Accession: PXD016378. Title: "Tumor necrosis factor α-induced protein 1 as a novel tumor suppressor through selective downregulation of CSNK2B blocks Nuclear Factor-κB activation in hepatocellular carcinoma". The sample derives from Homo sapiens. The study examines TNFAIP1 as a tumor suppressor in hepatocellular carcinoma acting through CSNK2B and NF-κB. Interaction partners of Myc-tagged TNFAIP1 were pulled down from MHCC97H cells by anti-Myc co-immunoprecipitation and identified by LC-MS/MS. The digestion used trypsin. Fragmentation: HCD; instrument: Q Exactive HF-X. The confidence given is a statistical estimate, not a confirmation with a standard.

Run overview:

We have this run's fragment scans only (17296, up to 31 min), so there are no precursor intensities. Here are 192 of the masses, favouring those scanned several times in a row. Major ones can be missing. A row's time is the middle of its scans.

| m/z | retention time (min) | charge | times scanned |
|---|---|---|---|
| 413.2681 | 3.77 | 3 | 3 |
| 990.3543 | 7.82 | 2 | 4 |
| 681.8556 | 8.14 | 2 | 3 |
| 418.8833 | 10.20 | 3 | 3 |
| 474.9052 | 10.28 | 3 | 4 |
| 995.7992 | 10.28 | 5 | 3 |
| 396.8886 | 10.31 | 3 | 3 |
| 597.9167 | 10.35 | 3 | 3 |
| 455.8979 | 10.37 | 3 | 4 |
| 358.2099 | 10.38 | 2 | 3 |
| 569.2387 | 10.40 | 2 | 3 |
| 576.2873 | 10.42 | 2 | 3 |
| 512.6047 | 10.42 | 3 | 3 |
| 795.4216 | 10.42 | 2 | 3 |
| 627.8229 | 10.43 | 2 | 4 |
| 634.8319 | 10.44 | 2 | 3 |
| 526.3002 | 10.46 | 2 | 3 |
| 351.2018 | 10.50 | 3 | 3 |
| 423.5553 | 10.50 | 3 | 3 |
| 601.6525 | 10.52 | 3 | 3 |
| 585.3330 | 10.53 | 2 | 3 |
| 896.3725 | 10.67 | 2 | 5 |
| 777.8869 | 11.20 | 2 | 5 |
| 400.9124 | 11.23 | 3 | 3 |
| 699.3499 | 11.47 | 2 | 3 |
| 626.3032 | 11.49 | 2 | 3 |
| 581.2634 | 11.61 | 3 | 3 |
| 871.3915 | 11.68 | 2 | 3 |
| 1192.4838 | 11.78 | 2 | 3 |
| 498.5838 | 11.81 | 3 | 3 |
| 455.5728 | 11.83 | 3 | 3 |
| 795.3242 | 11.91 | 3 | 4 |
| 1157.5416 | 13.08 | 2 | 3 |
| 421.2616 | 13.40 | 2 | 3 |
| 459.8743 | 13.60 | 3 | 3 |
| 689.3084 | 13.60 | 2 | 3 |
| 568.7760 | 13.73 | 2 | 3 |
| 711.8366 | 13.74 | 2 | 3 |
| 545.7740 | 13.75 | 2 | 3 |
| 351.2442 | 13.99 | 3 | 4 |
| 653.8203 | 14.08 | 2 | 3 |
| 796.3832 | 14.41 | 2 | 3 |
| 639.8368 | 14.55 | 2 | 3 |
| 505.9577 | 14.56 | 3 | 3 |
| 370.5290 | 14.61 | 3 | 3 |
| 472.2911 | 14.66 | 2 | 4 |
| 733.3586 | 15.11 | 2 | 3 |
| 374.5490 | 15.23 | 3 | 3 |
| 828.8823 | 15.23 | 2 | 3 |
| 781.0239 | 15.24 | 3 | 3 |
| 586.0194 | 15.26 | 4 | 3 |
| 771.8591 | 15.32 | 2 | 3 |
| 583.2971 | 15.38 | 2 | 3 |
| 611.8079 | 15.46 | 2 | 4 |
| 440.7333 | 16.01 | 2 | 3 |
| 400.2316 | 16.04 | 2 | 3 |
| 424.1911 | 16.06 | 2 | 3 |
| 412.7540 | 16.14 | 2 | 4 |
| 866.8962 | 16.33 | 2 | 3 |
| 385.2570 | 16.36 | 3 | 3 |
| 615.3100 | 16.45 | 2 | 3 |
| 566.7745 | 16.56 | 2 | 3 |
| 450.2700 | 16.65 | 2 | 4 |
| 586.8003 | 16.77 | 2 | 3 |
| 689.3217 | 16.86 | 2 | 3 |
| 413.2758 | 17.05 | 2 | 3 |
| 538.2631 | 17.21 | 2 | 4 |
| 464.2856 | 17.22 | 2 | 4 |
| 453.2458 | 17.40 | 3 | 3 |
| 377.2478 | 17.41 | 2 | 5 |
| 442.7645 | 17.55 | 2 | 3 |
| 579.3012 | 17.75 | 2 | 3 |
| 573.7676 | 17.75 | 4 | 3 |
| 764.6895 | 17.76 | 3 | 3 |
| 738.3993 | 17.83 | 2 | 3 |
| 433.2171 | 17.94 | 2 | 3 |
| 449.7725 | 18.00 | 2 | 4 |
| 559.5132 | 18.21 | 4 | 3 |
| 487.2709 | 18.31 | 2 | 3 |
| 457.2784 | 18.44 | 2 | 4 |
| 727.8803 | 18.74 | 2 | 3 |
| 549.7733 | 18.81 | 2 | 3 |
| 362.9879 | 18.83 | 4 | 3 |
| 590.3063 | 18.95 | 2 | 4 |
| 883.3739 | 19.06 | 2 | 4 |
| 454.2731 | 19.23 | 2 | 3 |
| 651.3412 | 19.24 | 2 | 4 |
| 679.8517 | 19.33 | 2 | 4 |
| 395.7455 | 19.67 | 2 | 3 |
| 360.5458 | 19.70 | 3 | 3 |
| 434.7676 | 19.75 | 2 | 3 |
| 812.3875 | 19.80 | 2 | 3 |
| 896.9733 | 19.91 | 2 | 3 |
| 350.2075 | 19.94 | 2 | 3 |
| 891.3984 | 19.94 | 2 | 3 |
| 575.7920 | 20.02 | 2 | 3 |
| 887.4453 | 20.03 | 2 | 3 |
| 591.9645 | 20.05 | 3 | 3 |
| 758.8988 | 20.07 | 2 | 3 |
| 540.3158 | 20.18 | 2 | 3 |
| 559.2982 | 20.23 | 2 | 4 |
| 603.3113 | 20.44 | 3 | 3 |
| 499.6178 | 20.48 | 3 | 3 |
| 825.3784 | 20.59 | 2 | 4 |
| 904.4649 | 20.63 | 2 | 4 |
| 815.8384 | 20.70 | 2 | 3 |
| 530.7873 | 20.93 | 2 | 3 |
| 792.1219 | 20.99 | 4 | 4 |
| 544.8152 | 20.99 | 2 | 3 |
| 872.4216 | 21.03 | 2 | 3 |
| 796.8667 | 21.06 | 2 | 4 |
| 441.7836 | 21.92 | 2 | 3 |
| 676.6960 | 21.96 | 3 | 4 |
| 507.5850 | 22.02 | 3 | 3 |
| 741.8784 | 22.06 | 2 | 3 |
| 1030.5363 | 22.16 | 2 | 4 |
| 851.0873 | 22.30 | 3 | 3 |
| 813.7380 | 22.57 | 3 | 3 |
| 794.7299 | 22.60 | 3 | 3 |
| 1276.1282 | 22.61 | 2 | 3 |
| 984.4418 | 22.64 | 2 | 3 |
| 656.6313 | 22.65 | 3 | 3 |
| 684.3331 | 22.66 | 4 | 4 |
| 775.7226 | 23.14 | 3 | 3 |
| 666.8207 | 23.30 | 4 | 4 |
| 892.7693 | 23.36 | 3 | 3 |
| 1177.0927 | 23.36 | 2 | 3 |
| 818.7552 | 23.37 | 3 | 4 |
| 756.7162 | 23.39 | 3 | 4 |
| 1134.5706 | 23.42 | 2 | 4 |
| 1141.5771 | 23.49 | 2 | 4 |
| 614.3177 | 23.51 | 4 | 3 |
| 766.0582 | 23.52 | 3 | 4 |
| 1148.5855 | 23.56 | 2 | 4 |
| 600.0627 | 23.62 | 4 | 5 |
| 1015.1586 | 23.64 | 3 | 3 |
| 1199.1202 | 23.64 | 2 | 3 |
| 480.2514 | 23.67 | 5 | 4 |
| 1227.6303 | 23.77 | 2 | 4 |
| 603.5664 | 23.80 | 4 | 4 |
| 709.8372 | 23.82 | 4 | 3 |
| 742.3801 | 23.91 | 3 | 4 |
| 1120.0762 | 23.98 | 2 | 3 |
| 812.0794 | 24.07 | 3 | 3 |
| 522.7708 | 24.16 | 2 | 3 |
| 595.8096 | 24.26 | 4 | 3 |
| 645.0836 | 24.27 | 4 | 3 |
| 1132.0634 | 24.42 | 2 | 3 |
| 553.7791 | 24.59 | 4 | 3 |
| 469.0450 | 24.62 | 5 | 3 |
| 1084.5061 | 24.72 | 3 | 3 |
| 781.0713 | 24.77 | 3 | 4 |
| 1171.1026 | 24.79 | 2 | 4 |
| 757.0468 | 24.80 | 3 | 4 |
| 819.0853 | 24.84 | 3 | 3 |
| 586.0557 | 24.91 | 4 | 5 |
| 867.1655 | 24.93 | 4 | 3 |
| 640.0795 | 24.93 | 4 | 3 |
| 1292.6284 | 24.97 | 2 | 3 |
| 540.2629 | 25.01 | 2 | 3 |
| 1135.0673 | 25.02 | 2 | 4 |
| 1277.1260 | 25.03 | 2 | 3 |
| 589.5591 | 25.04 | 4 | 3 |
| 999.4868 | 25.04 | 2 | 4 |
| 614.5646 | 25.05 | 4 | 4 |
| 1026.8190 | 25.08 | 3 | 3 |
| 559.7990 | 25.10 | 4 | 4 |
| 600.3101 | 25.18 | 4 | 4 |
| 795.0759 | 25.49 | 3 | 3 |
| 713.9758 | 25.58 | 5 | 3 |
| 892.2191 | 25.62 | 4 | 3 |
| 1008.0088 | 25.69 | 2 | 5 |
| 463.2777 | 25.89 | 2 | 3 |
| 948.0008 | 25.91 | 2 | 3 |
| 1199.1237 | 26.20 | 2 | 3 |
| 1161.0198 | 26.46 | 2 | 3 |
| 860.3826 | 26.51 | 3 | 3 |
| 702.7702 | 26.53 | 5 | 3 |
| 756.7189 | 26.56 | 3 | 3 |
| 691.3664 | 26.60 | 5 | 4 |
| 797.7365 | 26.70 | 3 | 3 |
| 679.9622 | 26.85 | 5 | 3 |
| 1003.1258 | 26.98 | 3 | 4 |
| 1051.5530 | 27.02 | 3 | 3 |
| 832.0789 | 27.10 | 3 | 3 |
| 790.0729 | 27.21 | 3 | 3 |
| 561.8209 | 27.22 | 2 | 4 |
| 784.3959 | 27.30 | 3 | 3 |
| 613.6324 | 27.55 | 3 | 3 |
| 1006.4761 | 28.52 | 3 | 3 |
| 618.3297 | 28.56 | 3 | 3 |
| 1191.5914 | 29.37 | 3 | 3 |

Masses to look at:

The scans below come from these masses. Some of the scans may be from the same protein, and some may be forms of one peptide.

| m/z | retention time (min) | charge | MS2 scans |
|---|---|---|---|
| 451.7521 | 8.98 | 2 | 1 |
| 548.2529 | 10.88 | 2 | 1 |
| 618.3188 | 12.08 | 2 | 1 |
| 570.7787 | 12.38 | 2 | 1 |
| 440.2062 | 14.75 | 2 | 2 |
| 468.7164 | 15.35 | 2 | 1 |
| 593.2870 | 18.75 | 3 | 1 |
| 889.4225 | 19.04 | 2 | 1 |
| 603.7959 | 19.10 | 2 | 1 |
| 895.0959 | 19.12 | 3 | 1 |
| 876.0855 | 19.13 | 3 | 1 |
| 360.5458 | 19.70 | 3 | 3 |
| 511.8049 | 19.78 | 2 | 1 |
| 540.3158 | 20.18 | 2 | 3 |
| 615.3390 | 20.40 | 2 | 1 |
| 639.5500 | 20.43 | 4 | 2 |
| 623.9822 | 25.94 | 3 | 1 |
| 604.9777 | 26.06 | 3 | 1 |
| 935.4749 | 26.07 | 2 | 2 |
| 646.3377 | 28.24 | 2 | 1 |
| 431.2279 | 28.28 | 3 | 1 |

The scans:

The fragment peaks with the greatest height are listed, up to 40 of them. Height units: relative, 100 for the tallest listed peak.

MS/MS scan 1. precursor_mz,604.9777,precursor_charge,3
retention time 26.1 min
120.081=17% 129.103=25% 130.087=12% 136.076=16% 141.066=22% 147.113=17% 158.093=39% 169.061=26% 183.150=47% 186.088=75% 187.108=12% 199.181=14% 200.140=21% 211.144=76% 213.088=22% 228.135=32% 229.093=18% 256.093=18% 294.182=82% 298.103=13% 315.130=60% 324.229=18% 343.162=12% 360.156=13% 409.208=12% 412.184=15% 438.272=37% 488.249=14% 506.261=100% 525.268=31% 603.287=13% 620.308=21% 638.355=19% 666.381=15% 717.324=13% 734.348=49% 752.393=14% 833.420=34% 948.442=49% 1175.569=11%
Leading candidate: NAEPLINLDVNNPDFK
Conf.: 0.99
From: RNA transcription, translation and transport factor protein (RTRAF, Q9Y224)
Assignments: 506.261 -> y_4; 294.182 -> y_2; 211.144 -> int(PL); 186.088 -> b_2; 315.130 -> b_3; 734.348 -> y_6; 948.442 -> y_8; 183.150 -> int(PL-CO); 158.093 -> a_2; 438.272 -> int(PLIN); 833.420 -> y_7; 228.135 -> int(IN); 525.268 -> b_5; 169.061 -> b_2-NH3; 129.103 -> y_1-H2O; 213.088 -> int(PD); 620.308 -> y_5; 200.140 -> int(IN-CO); 638.355 -> b_6; 324.229 -> int(PLI); 229.093 -> int(NN); 120.081 -> Imm-F; 147.113 -> y_1; 412.184 -> b_4; 666.381 -> int(PLINLD); 752.393 -> b_7; 488.249 -> y_4-H2O; 360.156 -> int(PDF); 717.324 -> y_6-NH3; 298.103 -> b_3-NH3; 409.208 -> y_3; 130.087 -> y_1-NH3; 343.162 -> int(NLD); 1175.569 -> y_10

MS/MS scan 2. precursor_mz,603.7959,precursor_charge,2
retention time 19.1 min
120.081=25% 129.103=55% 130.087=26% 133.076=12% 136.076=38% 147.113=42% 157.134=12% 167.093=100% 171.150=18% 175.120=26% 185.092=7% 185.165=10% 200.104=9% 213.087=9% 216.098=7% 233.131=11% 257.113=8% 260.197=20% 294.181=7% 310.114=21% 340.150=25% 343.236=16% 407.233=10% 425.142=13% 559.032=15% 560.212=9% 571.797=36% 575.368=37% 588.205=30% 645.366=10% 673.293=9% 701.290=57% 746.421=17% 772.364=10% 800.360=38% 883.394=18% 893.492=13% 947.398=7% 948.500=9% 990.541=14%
Leading candidate: [Carbamidomethyl]-HDDYLVM[Oxidation]LK
Conf.: 0.40
Close rivals: H[Carbamidomethyl]DDYLVM[Oxidation]LK [0.20]; HD[Carbamidomethyl]DYLVM[Oxidation]LK [0.15]
Too few site-determining ions to place the modification firmly.
From: RNA transcription, translation and transport factor protein (RTRAF, Q9Y224), if the peptide is right
Assignments for the leading candidate: 167.093 -> a_1; 701.290 -> b_5; 129.103 -> y_1-H2O; 147.113 -> y_1; 800.360 -> b_6; 136.076 -> Imm-Y; 571.797 -> precursor-CH4SO++; 588.205 -> b_4; 130.087 -> y_1-NH3; 310.114 -> b_2; 260.197 -> y_2; 883.394 -> b_7-CH4SO; 343.236 -> y_3-CH4SO; 425.142 -> b_3; 407.233 -> y_3; 772.364 -> a_6; 673.293 -> a_5; 560.212 -> a_4; 948.500 -> y_8-CH4SO; 947.398 -> b_7

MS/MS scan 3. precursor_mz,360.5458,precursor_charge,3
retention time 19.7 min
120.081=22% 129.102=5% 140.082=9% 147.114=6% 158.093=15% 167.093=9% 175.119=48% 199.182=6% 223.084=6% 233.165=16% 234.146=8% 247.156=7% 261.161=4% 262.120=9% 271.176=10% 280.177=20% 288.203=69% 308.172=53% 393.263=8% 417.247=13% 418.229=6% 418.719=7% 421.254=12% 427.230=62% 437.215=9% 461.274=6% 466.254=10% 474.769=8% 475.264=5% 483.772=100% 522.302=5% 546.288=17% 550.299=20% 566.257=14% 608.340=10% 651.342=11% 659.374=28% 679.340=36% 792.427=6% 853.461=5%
Leading candidate: LLH[Carbamidomethyl]IEELR
Conf.: 0.90
From: RNA transcription, translation and transport factor protein (RTRAF, Q9Y224)
Assignments: 483.772 -> y_7++; 288.203 -> y_2; 427.230 -> y_6++; 308.172 -> int(LH[Carbamidomethyl]); 175.119 -> y_1; 659.374 -> y_5; 280.177 -> int(LH[Carbamidomethyl]-CO); 550.299 -> int(LH[Carbamidomethyl]IE); 546.288 -> y_4; 158.093 -> y_1-NH3; 566.257 -> int(H[Carbamidomethyl]IEE); 417.247 -> y_3; 421.254 -> b_3; 271.176 -> y_2-NH3; 437.215 -> int(H[Carbamidomethyl]IE); 474.769 -> y_7-H2O++; 393.263 -> a_3; 418.719 -> y_6-NH3++; 199.182 -> a_2; 418.229 -> y_6-H2O++; 792.427 -> b_6; 853.461 -> y_6; 475.264 -> y_7-NH3++

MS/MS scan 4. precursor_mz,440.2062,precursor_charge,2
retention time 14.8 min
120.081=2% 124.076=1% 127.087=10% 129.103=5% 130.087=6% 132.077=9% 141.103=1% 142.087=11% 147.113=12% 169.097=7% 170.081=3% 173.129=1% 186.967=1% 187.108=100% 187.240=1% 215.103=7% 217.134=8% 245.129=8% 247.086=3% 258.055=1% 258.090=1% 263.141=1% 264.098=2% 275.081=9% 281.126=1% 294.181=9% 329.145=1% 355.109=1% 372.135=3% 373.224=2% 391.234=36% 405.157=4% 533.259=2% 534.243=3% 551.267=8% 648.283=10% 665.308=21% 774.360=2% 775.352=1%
Leading candidate: DVNC[Carbamidomethyl]PFK
Conf.: 0.99
From: RNA transcription, translation and transport factor protein (RTRAF, Q9Y224)
Assignments: 187.108 -> a_2; 391.234 -> y_3; 665.308 -> y_5; 147.113 -> y_1; 648.283 -> y_5-NH3; 275.081 -> int(NC[Carbamidomethyl]); 294.181 -> y_2; 551.267 -> y_4; 217.134 -> int(PF-CO); 245.129 -> int(PF); 215.103 -> b_2; 130.087 -> y_1-NH3; 129.103 -> y_1-H2O; 405.157 -> int(C[Carbamidomethyl]PF); 534.243 -> y_4-NH3; 247.086 -> int(NC[Carbamidomethyl]-CO); 372.135 -> int(NC[Carbamidomethyl]P); 120.081 -> Imm-F; 373.224 -> y_3-H2O; 329.145 -> b_3; 258.090 -> int(C[Carbamidomethyl]P)

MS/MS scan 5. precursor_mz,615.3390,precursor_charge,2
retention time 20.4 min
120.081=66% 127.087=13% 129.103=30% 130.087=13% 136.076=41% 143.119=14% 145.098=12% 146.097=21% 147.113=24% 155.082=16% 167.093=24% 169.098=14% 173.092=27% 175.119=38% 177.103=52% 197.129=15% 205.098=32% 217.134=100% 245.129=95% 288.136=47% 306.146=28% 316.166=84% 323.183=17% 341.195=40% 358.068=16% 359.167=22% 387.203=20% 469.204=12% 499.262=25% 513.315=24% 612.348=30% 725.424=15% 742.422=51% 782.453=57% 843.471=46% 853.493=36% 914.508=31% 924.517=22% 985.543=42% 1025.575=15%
Leading candidate: GFTAAGILSAH[Carbamidomethyl]K
Conf.: 0.90
From: Pyrroline-5-carboxylate reductase 2 (PYCR2, Q96C36)
Assignments: 120.081 -> Imm-F; 782.453 -> y_7; 177.103 -> a_2; 288.136 -> b_3-H2O; 341.195 -> y_2; 853.493 -> y_8; 205.098 -> b_2; 129.103 -> y_1-H2O; 612.348 -> y_5; 306.146 -> b_3; 499.262 -> y_4; 147.113 -> y_1; 359.167 -> b_4-H2O; 924.517 -> y_9; 323.183 -> y_2-H2O; 1025.575 -> y_10; 725.424 -> y_6; 130.087 -> y_1-NH3

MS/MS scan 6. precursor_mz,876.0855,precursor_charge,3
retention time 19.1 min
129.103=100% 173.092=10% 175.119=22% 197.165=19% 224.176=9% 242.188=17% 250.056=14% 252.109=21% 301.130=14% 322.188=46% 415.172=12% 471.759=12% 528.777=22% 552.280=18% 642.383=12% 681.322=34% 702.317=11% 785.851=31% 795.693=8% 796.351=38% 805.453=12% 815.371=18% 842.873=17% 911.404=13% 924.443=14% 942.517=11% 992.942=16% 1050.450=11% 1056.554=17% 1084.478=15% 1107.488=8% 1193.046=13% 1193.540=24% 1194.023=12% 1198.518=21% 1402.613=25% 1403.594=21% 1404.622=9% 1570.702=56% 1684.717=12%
Leading candidate: KLTALDYHNPAGFNC[Carbamidomethyl]KDETEFR
Conf.: 0.99
From: RNA transcription, translation and transport factor protein (RTRAF, Q9Y224)
Assignments: 1570.702 -> y_13; 322.188 -> y_2; 796.351 -> y_6; 681.322 -> y_5; 785.851 -> y_13++; 1402.613 -> y_11; 1193.540 -> y_20++ 13C; 528.777 -> b_9++; 175.119 -> y_1; 252.109 -> int(HN); 1198.518 -> y_9; 552.280 -> y_4; 242.188 -> b_2; 842.873 -> y_14++; 1056.554 -> b_9; 992.942 -> y_16++; 1084.478 -> y_8; 924.443 -> y_7; 301.130 -> int(YH); 1193.046 -> y_20++; 911.404 -> y_15++; 471.759 -> b_8++; 415.172 -> int(YHN); 805.453 -> b_7; 642.383 -> b_6; 1050.450 -> y_17++; 942.517 -> b_8; 173.092 -> int(TA); 224.176 -> b_2-H2O; 795.693 -> y_20+++

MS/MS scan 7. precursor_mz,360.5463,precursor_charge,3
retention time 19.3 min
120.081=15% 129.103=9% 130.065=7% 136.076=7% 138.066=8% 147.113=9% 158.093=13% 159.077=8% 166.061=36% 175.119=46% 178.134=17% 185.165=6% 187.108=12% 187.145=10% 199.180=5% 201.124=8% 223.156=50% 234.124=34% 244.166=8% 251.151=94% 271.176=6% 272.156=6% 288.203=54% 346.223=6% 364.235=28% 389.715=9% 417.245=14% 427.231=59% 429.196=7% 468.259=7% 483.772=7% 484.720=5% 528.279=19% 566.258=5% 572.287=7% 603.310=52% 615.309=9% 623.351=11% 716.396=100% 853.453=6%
Same precursor as scan 3 and at about the same time. A modification may sit on another residue here, which would move the fragments between the two sites. The peaks in common include that scan's y_1, y_2, y_3, y_6, y_6++ and y_7++.
Leading candidate: LLHIE[Carbamidomethyl]ELR
Conf.: 0.75
From: RNA transcription, translation and transport factor protein (RTRAF, Q9Y224), if the peptide is right
Assignments: 716.396 -> y_5; 251.151 -> int(LH); 427.231 -> y_6++; 288.203 -> y_2; 603.310 -> y_4; 223.156 -> int(LH-CO); 175.119 -> y_1; 364.235 -> b_3; 417.245 -> y_3; 158.093 -> y_1-NH3; 483.772 -> y_7++; 429.196 -> int(IE[Carbamidomethyl]E); 271.176 -> y_2-NH3; 346.223 -> b_3-H2O; 853.453 -> y_6; 566.258 -> int(HIE[Carbamidomethyl]E); 199.180 -> a_2

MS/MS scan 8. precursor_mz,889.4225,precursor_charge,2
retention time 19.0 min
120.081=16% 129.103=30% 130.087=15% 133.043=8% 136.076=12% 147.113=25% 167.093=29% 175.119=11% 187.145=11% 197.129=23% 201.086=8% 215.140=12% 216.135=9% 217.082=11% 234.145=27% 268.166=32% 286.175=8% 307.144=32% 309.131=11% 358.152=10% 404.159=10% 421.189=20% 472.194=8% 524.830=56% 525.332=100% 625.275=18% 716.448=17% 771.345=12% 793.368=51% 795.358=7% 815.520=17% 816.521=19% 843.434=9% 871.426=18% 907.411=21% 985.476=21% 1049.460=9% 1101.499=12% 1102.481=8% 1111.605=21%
Leading candidate: LTALDYH[Carbamidomethyl]NPAGFNC[Carbamidomethyl]K
Conf.: 0.90
From: RNA transcription, translation and transport factor protein (RTRAF, Q9Y224)
Assignments: 793.368 -> y_7; 307.144 -> y_2; 268.166 -> b_3-H2O; 129.103 -> y_1-H2O; 147.113 -> y_1; 197.129 -> b_2-H2O; 907.411 -> y_8; 985.476 -> b_8; 421.189 -> y_3; 871.426 -> b_7; 625.275 -> y_5; 120.081 -> Imm-F; 130.087 -> y_1-NH3; 1101.499 -> y_9; 136.076 -> Imm-Y; 215.140 -> b_2; 309.131 -> int(H[Carbamidomethyl]N); 187.145 -> a_2; 404.159 -> y_3-NH3; 358.152 -> int(YH[Carbamidomethyl]); 843.434 -> a_7; 286.175 -> b_3; 133.043 -> Imm-C(cam); 472.194 -> int(YH[Carbamidomethyl]N)

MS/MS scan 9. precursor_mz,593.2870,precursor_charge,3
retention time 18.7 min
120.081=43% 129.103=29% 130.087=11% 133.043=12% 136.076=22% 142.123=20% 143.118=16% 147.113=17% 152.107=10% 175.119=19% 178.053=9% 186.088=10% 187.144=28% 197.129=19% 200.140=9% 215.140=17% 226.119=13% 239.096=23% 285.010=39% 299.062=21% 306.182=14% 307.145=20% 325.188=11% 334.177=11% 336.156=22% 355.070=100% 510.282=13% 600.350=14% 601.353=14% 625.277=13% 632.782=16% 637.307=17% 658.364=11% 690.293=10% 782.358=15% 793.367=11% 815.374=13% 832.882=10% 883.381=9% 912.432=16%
Same neutral mass as scan 8, at another charge and at about the same time. Shared peaks include that scan's b_2, y_1, y_2, y_5 and y_7.
Leading candidate: LTALDYH[Carbamidomethyl]NPAGFNC[Carbamidomethyl]K
Conf.: 0.65
From: RNA transcription, translation and transport factor protein (RTRAF, Q9Y224), if the peptide is right
Assignments: 120.081 -> Imm-F; 129.103 -> y_1-H2O; 187.144 -> a_2; 136.076 -> Imm-Y; 307.145 -> y_2; 197.129 -> b_2-H2O; 215.140 -> b_2; 147.113 -> y_1; 632.782 -> y_10++; 782.358 -> y_13++; 226.119 -> int(PAG); 625.277 -> y_5; 133.043 -> Imm-C(cam); 793.367 -> y_7; 130.087 -> y_1-NH3; 690.293 -> y_11++; 832.882 -> y_14++

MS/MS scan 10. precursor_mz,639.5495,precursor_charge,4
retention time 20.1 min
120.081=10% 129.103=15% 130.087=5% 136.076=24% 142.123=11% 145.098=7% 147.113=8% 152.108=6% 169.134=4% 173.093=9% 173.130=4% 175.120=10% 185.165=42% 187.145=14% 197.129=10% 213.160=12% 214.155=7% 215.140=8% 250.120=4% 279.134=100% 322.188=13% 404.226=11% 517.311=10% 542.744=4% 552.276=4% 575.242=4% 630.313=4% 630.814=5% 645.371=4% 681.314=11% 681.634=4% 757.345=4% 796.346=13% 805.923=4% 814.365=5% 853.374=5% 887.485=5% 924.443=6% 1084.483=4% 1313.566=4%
Leading candidate: no confident match

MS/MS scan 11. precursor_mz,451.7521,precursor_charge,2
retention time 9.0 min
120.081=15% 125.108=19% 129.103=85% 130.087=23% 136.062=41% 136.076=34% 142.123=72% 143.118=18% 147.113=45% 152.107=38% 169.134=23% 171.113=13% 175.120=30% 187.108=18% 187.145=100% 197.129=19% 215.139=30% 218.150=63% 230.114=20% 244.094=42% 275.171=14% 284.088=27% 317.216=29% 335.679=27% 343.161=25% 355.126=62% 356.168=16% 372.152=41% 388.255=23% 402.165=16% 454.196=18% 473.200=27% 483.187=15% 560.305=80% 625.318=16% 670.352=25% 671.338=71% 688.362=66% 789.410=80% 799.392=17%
Leading candidate: LTQD[Carbamidomethyl]AVAK
Conf.: 0.90
From: RNA transcription, translation and transport factor protein (RTRAF, Q9Y224)
Assignments: 187.145 -> a_2; 129.103 -> y_1-H2O; 560.305 -> y_5; 789.410 -> y_7; 671.338 -> y_6-NH3; 688.362 -> y_6; 218.150 -> y_2; 147.113 -> y_1; 244.094 -> int(D[Carbamidomethyl]A); 372.152 -> int(QD[Carbamidomethyl]A); 215.139 -> b_2; 317.216 -> y_3; 335.679 -> y_6-H2O++; 473.200 -> int(TQD[Carbamidomethyl]A); 343.161 -> int(D[Carbamidomethyl]AV); 670.352 -> y_6-H2O; 130.087 -> y_1-NH3; 388.255 -> y_4; 230.114 -> int(TQ); 197.129 -> b_2-H2O; 143.118 -> int(AV-CO); 402.165 -> int(TQD[Carbamidomethyl]); 171.113 -> int(AV)

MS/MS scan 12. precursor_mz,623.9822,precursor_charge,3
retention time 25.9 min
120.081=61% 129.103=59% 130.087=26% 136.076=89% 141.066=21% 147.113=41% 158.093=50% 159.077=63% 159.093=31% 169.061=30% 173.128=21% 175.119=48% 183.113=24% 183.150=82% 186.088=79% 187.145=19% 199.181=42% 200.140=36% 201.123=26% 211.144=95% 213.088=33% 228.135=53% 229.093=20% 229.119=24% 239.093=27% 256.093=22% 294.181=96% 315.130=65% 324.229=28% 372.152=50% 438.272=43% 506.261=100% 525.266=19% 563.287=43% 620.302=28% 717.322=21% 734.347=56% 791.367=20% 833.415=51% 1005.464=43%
Compared with scan 1, the neutral mass is about 57.01 Da heavier. Shared peaks include scan 1's b_3, b_5, y_1, y_2, y_4, y_5, y_6 and y_7. Shifted by that mass: scan 1's y_8 to 1005.464.
Leading candidate: NAEPLINLD[Carbamidomethyl]VNNPDFK
Conf.: 0.90
From: RNA transcription, translation and transport factor protein (RTRAF, Q9Y224)
Assignments: 506.261 -> y_4; 294.181 -> y_2; 211.144 -> int(PL); 183.150 -> int(PL-CO); 186.088 -> b_2; 315.130 -> b_3; 120.081 -> Imm-F; 129.103 -> y_1-H2O; 734.347 -> y_6; 228.135 -> int(IN); 833.415 -> y_7; 158.093 -> a_2; 1005.464 -> y_8; 438.272 -> int(PLIN); 147.113 -> y_1; 200.140 -> int(IN-CO); 213.088 -> int(PD); 169.061 -> b_2-NH3; 324.229 -> int(PLI); 620.302 -> y_5; 130.087 -> y_1-NH3; 717.322 -> y_6-NH3; 229.093 -> int(NN); 525.266 -> b_5

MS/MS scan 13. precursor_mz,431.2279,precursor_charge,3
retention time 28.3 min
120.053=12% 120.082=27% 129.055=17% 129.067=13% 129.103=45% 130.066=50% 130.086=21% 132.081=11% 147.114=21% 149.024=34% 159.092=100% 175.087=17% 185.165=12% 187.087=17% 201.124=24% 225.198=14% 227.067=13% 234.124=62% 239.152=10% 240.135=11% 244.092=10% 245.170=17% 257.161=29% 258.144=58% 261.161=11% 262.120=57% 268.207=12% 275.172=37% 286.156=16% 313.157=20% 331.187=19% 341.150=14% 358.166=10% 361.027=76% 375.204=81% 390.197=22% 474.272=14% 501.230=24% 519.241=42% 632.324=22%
Leading candidate: NFIVWLEDQK
Conf.: 0.99
From: RNA transcription, translation and transport factor protein (RTRAF, Q9Y224)
Assignments: 159.092 -> Imm-W; 375.204 -> b_3; 234.124 -> a_2; 258.144 -> y_2-NH3; 262.120 -> b_2; 129.103 -> y_1-H2O; 519.241 -> y_4; 275.172 -> y_2; 257.161 -> y_2-H2O; 120.082 -> Imm-F; 501.230 -> y_4-H2O; 390.197 -> y_3; 632.324 -> y_5; 130.086 -> y_1-NH3; 147.114 -> y_1; 187.087 -> y_3-NH3++; 286.156 -> int(VW); 474.272 -> b_4; 261.161 -> int(FI); 244.092 -> int(DQ)

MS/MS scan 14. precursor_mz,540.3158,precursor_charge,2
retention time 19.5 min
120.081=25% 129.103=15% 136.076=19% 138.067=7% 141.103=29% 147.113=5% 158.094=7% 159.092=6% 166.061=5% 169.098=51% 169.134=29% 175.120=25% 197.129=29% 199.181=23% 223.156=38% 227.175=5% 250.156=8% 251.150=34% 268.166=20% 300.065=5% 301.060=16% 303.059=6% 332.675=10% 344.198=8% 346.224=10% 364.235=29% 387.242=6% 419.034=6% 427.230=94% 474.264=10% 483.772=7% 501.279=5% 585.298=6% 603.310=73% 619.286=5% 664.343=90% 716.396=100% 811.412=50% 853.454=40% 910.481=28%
The same neutral mass as scan 3, in a different charge state and at about the same time. A modification may sit on another residue here, which would move the fragments between the two sites. The peaks in common include that scan's y_1, y_6, y_6++ and y_7++.
Leading candidate: LLHIEE[Carbamidomethyl]LR
Conf.: 0.65
Close rivals: LLHIE[Carbamidomethyl]ELR [0.05]
Too few site-determining ions to place the modification firmly.
From: RNA transcription, translation and transport factor protein (RTRAF, Q9Y224), if the peptide is right
Assignments for the leading candidate: 716.396 -> y_5; 427.230 -> y_6++; 603.310 -> y_4; 853.454 -> y_6; 223.156 -> int(LH-CO); 251.150 -> int(LH); 364.235 -> b_3; 175.120 -> y_1; 199.181 -> a_2; 346.224 -> b_3-H2O; 474.264 -> y_3; 483.772 -> y_7++; 158.094 -> y_1-NH3; 585.298 -> y_4-H2O; 227.175 -> b_2

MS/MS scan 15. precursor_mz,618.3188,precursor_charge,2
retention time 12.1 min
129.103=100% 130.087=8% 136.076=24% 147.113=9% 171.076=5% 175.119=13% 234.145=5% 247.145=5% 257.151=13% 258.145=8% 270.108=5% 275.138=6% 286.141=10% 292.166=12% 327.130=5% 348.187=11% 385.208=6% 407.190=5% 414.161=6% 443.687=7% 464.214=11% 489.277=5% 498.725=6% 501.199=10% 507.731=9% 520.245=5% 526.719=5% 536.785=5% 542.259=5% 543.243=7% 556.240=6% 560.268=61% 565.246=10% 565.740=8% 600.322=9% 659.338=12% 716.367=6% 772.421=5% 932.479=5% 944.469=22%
Leading candidate: YKD[Carbamidomethyl]LVPDNSK
Conf.: 0.75
From: RNA transcription, translation and transport factor protein (RTRAF, Q9Y224), if the peptide is right
Assignments: 129.103 -> y_1-H2O; 560.268 -> y_5; 136.076 -> Imm-Y; 944.469 -> y_8; 292.166 -> b_2; 659.338 -> y_6; 348.187 -> y_3; 464.214 -> b_3; 286.141 -> int(D[Carbamidomethyl]L); 147.113 -> y_1; 130.087 -> y_1-NH3; 258.145 -> int(D[Carbamidomethyl]L-CO); 543.243 -> y_5-NH3; 385.208 -> int(D[Carbamidomethyl]LV); 414.161 -> int(PDNS); 275.138 -> b_2-NH3; 542.259 -> y_5-H2O; 234.145 -> y_2; 772.421 -> y_7; 536.785 -> y_9++; 327.130 -> int(PDN)

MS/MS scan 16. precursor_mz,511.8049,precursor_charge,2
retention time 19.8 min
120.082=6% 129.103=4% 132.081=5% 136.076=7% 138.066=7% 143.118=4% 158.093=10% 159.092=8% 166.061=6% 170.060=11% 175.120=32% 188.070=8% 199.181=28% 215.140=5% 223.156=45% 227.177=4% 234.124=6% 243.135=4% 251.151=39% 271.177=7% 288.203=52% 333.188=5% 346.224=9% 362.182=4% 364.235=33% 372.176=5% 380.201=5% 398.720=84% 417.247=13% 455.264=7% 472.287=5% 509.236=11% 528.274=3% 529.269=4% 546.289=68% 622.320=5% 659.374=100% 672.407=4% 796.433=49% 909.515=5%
Against scan 3, this peptide measures about 57.02 Da lighter. Shared peaks include scan 3's y_1, y_2, y_3, y_4 and y_5. Moved by the same mass, divided by the ion's charge: scan 3's b_3 to 364.235, y_6 to 796.433, y_6++ to 398.720, y_7++ to 455.264.
Leading candidate: LLHIEELR
Conf.: 0.99
From: RNA transcription, translation and transport factor protein (RTRAF, Q9Y224)
Assignments: 659.374 -> y_5; 398.720 -> y_6++; 546.289 -> y_4; 288.203 -> y_2; 796.433 -> y_6; 223.156 -> int(LH-CO); 251.151 -> int(LH); 364.235 -> b_3; 175.120 -> y_1; 199.181 -> a_2; 417.247 -> y_3; 509.236 -> int(HIEE); 158.093 -> y_1-NH3; 346.224 -> b_3-H2O; 271.177 -> y_2-NH3; 455.264 -> y_7++; 909.515 -> y_7; 372.176 -> int(IEE); 215.140 -> int(IE-CO); 243.135 -> int(IE); 227.177 -> b_2; 528.274 -> y_4-H2O

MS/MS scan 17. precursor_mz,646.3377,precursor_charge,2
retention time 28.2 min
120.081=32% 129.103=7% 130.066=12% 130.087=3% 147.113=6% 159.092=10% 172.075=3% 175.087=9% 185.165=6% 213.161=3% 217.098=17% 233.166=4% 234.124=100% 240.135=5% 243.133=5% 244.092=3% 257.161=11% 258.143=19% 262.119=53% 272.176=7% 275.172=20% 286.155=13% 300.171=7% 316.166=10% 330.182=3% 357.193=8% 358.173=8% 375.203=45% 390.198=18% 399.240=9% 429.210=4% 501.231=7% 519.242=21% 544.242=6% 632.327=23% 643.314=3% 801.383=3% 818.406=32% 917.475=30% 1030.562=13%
Same neutral mass as scan 13, in a different charge state and at about the same time. Recurring here: that scan's b_2, b_3, y_1, y_2, y_3, y_4 and y_5.
Leading candidate: NFIVWLEDQK
Conf.: 0.99
From: RNA transcription, translation and transport factor protein (RTRAF, Q9Y224)
Assignments: 234.124 -> a_2; 262.119 -> b_2; 375.203 -> b_3; 120.081 -> Imm-F; 818.406 -> y_6; 917.475 -> y_7; 632.327 -> y_5; 519.242 -> y_4; 275.172 -> y_2; 258.143 -> y_2-NH3; 390.198 -> y_3; 1030.562 -> y_8; 286.155 -> int(VW); 257.161 -> y_2-H2O; 159.092 -> Imm-W; 399.240 -> int(IVW); 358.173 -> b_3-NH3; 357.193 -> b_3-H2O; 129.103 -> y_1-H2O; 501.231 -> y_4-H2O; 272.176 -> int(WL-CO); 300.171 -> int(WL); 147.113 -> y_1; 185.165 -> int(IV-CO); 544.242 -> int(WLED); 243.133 -> int(LE); 213.161 -> int(IV); 244.092 -> int(DQ); 130.087 -> y_1-NH3; 801.383 -> y_6-NH3

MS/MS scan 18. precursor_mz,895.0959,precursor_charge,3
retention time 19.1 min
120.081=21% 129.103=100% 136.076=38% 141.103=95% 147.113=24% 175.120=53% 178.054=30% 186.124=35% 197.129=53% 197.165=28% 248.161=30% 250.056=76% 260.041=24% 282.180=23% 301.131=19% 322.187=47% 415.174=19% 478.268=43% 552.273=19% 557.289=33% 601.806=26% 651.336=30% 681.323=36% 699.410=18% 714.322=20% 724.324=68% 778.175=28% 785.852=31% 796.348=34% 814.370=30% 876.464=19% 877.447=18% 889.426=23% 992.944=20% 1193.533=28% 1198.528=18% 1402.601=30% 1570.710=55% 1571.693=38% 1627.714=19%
Leading candidate: [Carbamidomethyl]-KLTALDYHNPAGFNC[Carbamidomethyl]KDETEFR
Conf.: 0.20
Close rivals: KLTALD[Carbamidomethyl]YHNPAGFNC[Carbamidomethyl]KDETEFR [0.10]
Too few site-determining ions to place the modification firmly.
From: RNA transcription, translation and transport factor protein (RTRAF, Q9Y224), if the peptide is right
Assignments for the leading candidate: 141.103 -> b_2-H2O++; 1570.710 -> y_13; 175.120 -> y_1; 322.187 -> y_2; 136.076 -> Imm-Y; 681.323 -> y_5; 186.124 -> b_1; 796.348 -> y_6; 557.289 -> b_9++; 785.852 -> y_13++; 1402.601 -> y_11; 282.180 -> b_2-NH3; 889.426 -> precursor-NH3+++; 120.081 -> Imm-F; 992.944 -> y_16++; 552.273 -> y_4; 301.131 -> int(YH); 415.174 -> int(YHN); 1198.528 -> y_9; 699.410 -> b_6

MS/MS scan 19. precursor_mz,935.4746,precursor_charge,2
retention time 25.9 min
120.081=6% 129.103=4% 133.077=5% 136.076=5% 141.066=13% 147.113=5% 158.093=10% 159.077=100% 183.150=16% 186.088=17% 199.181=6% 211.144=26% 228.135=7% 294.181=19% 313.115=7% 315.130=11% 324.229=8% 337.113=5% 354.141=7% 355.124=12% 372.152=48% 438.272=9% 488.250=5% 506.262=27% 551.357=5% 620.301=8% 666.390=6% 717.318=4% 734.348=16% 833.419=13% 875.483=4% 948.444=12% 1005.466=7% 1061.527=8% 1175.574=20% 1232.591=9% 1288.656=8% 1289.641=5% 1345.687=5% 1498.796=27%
Same neutral mass as scan 12, in a different charge state and at about the same time. A modification may sit on another residue here, which would move the fragments between the two sites. Shared peaks include that scan's b_2, y_1, y_2, y_4, y_5, y_6 and y_7.
Leading candidate: NAE[Carbamidomethyl]PLINLDVNNPDFK
Conf.: 0.75
From: RNA transcription, translation and transport factor protein (RTRAF, Q9Y224), if the peptide is right
Assignments: 372.152 -> b_3; 506.262 -> y_4; 1498.796 -> y_13; 211.144 -> int(PL); 1175.574 -> y_10; 294.181 -> y_2; 186.088 -> b_2; 183.150 -> int(PL-CO); 734.348 -> y_6; 833.419 -> y_7; 355.124 -> b_3-NH3; 948.444 -> y_8; 158.093 -> a_2; 438.272 -> int(PLIN); 620.301 -> y_5; 1288.656 -> y_11; 1061.527 -> y_9; 324.229 -> int(PLI); 228.135 -> int(IN); 354.141 -> b_3-H2O; 120.081 -> Imm-F; 551.357 -> int(PLINL); 147.113 -> y_1; 488.250 -> y_4-H2O; 129.103 -> y_1-H2O; 717.318 -> y_6-NH3

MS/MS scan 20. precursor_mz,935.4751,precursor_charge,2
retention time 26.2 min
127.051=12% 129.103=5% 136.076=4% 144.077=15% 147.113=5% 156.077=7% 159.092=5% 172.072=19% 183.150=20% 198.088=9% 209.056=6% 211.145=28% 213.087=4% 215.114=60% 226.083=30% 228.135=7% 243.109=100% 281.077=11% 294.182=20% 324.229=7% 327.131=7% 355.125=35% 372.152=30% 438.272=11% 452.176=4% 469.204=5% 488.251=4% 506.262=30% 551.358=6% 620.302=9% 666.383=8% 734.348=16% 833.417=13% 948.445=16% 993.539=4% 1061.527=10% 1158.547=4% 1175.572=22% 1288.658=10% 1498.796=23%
The same neutral mass as scan 12, in a different charge state and at about the same time. A modification may sit on another residue here, which would move the fragments between the two sites. Shared peaks include scan 12's y_1, y_2, y_4, y_5, y_6 and y_7.
Leading candidate: [Carbamidomethyl]-NAEPLINLDVNNPDFK
Conf.: 0.80
From: RNA transcription, translation and transport factor protein (RTRAF, Q9Y224), if the peptide is right
Assignments: 243.109 -> b_2; 215.114 -> a_2; 355.125 -> b_3-NH3; 372.152 -> b_3; 506.262 -> y_4; 226.083 -> b_2-NH3; 211.145 -> int(PL); 1498.796 -> y_13; 1175.572 -> y_10; 183.150 -> int(PL-CO); 294.182 -> y_2; 172.072 -> b_1; 948.445 -> y_8; 734.348 -> y_6; 144.077 -> a_1; 833.417 -> y_7; 438.272 -> int(PLIN); 1288.658 -> y_11; 1061.527 -> y_9; 620.302 -> y_5; 666.383 -> int(PLINLD); 327.131 -> int(NPD); 324.229 -> int(PLI); 228.135 -> int(IN); 551.358 -> int(PLINL); 147.113 -> y_1; 469.204 -> b_4; 129.103 -> y_1-H2O; 1158.547 -> y_10-NH3; 452.176 -> b_4-NH3; 488.251 -> y_4-H2O; 213.087 -> int(PD)

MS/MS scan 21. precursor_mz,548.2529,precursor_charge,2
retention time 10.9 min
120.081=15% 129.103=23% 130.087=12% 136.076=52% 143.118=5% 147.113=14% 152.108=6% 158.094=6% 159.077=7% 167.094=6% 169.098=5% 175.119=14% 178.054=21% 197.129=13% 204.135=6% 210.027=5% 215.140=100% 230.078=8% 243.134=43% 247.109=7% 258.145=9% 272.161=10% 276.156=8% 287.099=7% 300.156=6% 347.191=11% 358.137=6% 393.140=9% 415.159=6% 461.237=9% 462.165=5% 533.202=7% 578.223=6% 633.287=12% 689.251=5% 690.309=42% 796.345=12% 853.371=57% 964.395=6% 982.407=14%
Leading candidate: LEYGD[Carbamidomethyl]NAEK
Conf.: 0.90
From: RNA transcription, translation and transport factor protein (RTRAF, Q9Y224)
Assignments: 215.140 -> a_2; 853.371 -> y_7; 136.076 -> Imm-Y; 243.134 -> b_2; 690.309 -> y_6; 129.103 -> y_1-H2O; 147.113 -> y_1; 982.407 -> y_8; 130.087 -> y_1-NH3; 633.287 -> y_5; 347.191 -> y_3; 258.145 -> y_2-H2O; 393.140 -> int(YGD[Carbamidomethyl]); 461.237 -> y_4; 276.156 -> y_2; 230.078 -> int(GD[Carbamidomethyl]); 287.099 -> int(D[Carbamidomethyl]N); 964.395 -> y_8-H2O; 415.159 -> int(GD[Carbamidomethyl]NA); 358.137 -> int(D[Carbamidomethyl]NA)

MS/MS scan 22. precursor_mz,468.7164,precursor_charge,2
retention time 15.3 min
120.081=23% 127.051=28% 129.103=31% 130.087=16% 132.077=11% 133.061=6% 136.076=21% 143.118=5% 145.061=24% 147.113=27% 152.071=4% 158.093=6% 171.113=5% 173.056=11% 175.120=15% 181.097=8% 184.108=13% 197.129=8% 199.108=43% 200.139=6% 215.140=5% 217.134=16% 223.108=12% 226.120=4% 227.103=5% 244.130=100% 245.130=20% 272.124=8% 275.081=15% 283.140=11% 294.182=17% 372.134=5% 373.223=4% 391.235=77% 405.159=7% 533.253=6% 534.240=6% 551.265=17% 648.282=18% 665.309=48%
Against scan 4, this peptide measures about 57.02 Da heavier. The peaks in common include scan 4's y_1, y_2, y_3, y_4 and y_5. Moved by the same mass: scan 4's b_2 to 272.124.
Leading candidate: [Carbamidomethyl]-DVNC[Carbamidomethyl]PFK
Conf.: 0.70
Close rivals: D[Carbamidomethyl]VNC[Carbamidomethyl]PFK [0.20]
Too few site-determining ions to place the modification firmly.
From: RNA transcription, translation and transport factor protein (RTRAF, Q9Y224)
Assignments for the leading candidate: 244.130 -> a_2; 391.235 -> y_3; 665.309 -> y_5; 129.103 -> y_1-H2O; 147.113 -> y_1; 145.061 -> a_1; 120.081 -> Imm-F; 245.130 -> int(PF); 648.282 -> y_5-NH3; 294.182 -> y_2; 551.265 -> y_4; 217.134 -> int(PF-CO); 130.087 -> y_1-NH3; 275.081 -> int(NC[Carbamidomethyl]); 173.056 -> b_1; 272.124 -> b_2; 405.159 -> int(C[Carbamidomethyl]PF); 534.240 -> y_4-NH3; 533.253 -> y_4-H2O; 372.134 -> int(NC[Carbamidomethyl]P); 373.223 -> y_3-H2O

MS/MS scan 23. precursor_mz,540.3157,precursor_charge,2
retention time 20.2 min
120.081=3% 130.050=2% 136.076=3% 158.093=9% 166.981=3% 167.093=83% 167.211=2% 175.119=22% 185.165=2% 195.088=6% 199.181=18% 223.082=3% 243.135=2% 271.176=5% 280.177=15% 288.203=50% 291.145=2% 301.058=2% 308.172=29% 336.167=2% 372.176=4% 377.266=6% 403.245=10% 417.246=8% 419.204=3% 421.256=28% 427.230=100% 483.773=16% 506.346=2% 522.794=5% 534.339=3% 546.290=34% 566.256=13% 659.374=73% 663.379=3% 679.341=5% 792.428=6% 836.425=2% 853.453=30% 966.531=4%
The same neutral mass as scan 3, at another charge and at about the same time. Shared peaks include that scan's y_1, y_2, y_3, y_4, y_5, y_6, y_6++ and y_7++.
Leading candidate: LLH[Carbamidomethyl]IEELR
Conf.: 0.90
From: RNA transcription, translation and transport factor protein (RTRAF, Q9Y224)
Assignments: 427.230 -> y_6++; 659.374 -> y_5; 288.203 -> y_2; 546.290 -> y_4; 853.453 -> y_6; 308.172 -> int(LH[Carbamidomethyl]); 421.256 -> b_3; 175.119 -> y_1; 199.181 -> a_2; 483.773 -> y_7++; 280.177 -> int(LH[Carbamidomethyl]-CO); 566.256 -> int(H[Carbamidomethyl]IEE); 403.245 -> b_3-H2O; 158.093 -> y_1-NH3; 417.246 -> y_3; 792.428 -> b_6; 271.176 -> y_2-NH3; 966.531 -> y_7; 372.176 -> int(IEE); 534.339 -> b_4; 663.379 -> b_5; 836.425 -> y_6-NH3; 506.346 -> a_4; 243.135 -> int(IE)

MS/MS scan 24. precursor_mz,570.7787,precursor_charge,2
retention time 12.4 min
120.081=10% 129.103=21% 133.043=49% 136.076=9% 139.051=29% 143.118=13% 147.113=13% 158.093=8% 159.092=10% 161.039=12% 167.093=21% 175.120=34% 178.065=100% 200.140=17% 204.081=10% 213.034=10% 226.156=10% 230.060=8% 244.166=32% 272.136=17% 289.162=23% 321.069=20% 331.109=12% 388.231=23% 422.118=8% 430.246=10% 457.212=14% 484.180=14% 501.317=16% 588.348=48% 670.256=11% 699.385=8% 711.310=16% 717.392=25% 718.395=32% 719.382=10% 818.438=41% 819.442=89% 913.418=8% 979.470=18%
Leading candidate: NIH[Carbamidomethyl]SSDWPK
Conf.: 0.30
Close rivals: NIHSSD[Carbamidomethyl]WPK [0.10]
Too few site-determining ions to place the modification firmly.
From: RNA transcription, translation and transport factor protein (RTRAF, Q9Y224), if the peptide is right
Assignments for the leading candidate: 244.166 -> y_2; 129.103 -> y_1-H2O; 200.140 -> a_2; 711.310 -> b_6; 457.212 -> y_7++; 147.113 -> y_1; 226.156 -> y_2-H2O; 159.092 -> Imm-W; 430.246 -> y_3; 913.418 -> y_7

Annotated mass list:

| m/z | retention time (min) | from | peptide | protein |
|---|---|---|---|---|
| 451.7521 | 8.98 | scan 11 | LTQD[Carbamidomethyl]AVAK | RTRAF |
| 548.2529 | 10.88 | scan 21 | LEYGD[Carbamidomethyl]NAEK | RTRAF |
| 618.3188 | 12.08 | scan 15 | YKD[Carbamidomethyl]LVPDNSK (uncertain) | RTRAF, if the peptide is right |
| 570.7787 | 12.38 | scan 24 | NIH[Carbamidomethyl]SSDWPK (only a guess) | RTRAF, if the peptide is right |
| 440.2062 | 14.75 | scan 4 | DVNC[Carbamidomethyl]PFK | RTRAF |
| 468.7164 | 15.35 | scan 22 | [Carbamidomethyl]-DVNC[Carbamidomethyl]PFK (site uncertain) | RTRAF |
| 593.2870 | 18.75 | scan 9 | LTALDYH[Carbamidomethyl]NPAGFNC[Carbamidomethyl]K (uncertain) | RTRAF, if the peptide is right |
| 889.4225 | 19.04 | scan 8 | LTALDYH[Carbamidomethyl]NPAGFNC[Carbamidomethyl]K | RTRAF |
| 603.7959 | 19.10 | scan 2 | [Carbamidomethyl]-HDDYLVM[Oxidation]LK (only a guess) | RTRAF, if the peptide is right |
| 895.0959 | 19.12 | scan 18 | [Carbamidomethyl]-KLTALDYHNPAGFNC[Carbamidomethyl]KDETEFR (only a guess) | RTRAF, if the peptide is right |
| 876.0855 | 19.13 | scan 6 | KLTALDYHNPAGFNC[Carbamidomethyl]KDETEFR | RTRAF |
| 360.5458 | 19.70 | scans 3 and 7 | LLH[Carbamidomethyl]IEELR | RTRAF |
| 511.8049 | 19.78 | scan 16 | LLHIEELR | RTRAF |
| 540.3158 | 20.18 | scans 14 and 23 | LLH[Carbamidomethyl]IEELR | RTRAF |
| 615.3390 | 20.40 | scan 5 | GFTAAGILSAH[Carbamidomethyl]K | PYCR2 |
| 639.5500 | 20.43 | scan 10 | not assigned | - |
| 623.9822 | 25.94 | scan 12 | NAEPLINLD[Carbamidomethyl]VNNPDFK | RTRAF |
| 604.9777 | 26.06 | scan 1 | NAEPLINLDVNNPDFK | RTRAF |
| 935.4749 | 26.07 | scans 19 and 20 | [Carbamidomethyl]-NAEPLINLDVNNPDFK (uncertain) | RTRAF, if the peptide is right |
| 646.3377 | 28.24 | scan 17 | NFIVWLEDQK | RTRAF |
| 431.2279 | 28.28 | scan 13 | NFIVWLEDQK | RTRAF |

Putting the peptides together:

- Scans 1, 3, 4, 6, 8, 11, 12, 13, 16, 17, 21, 22 and 23: 8 peptides of RNA transcription, translation and transport factor protein (RTRAF, Q9Y224). These scans cover residues 5-36, 66-72, 90-98, 116-131, 164-171 and 206-213 of its 244 residues. Scans 2, 7, 9, 14, 15, 18, 19, 20 and 24 may belong here too.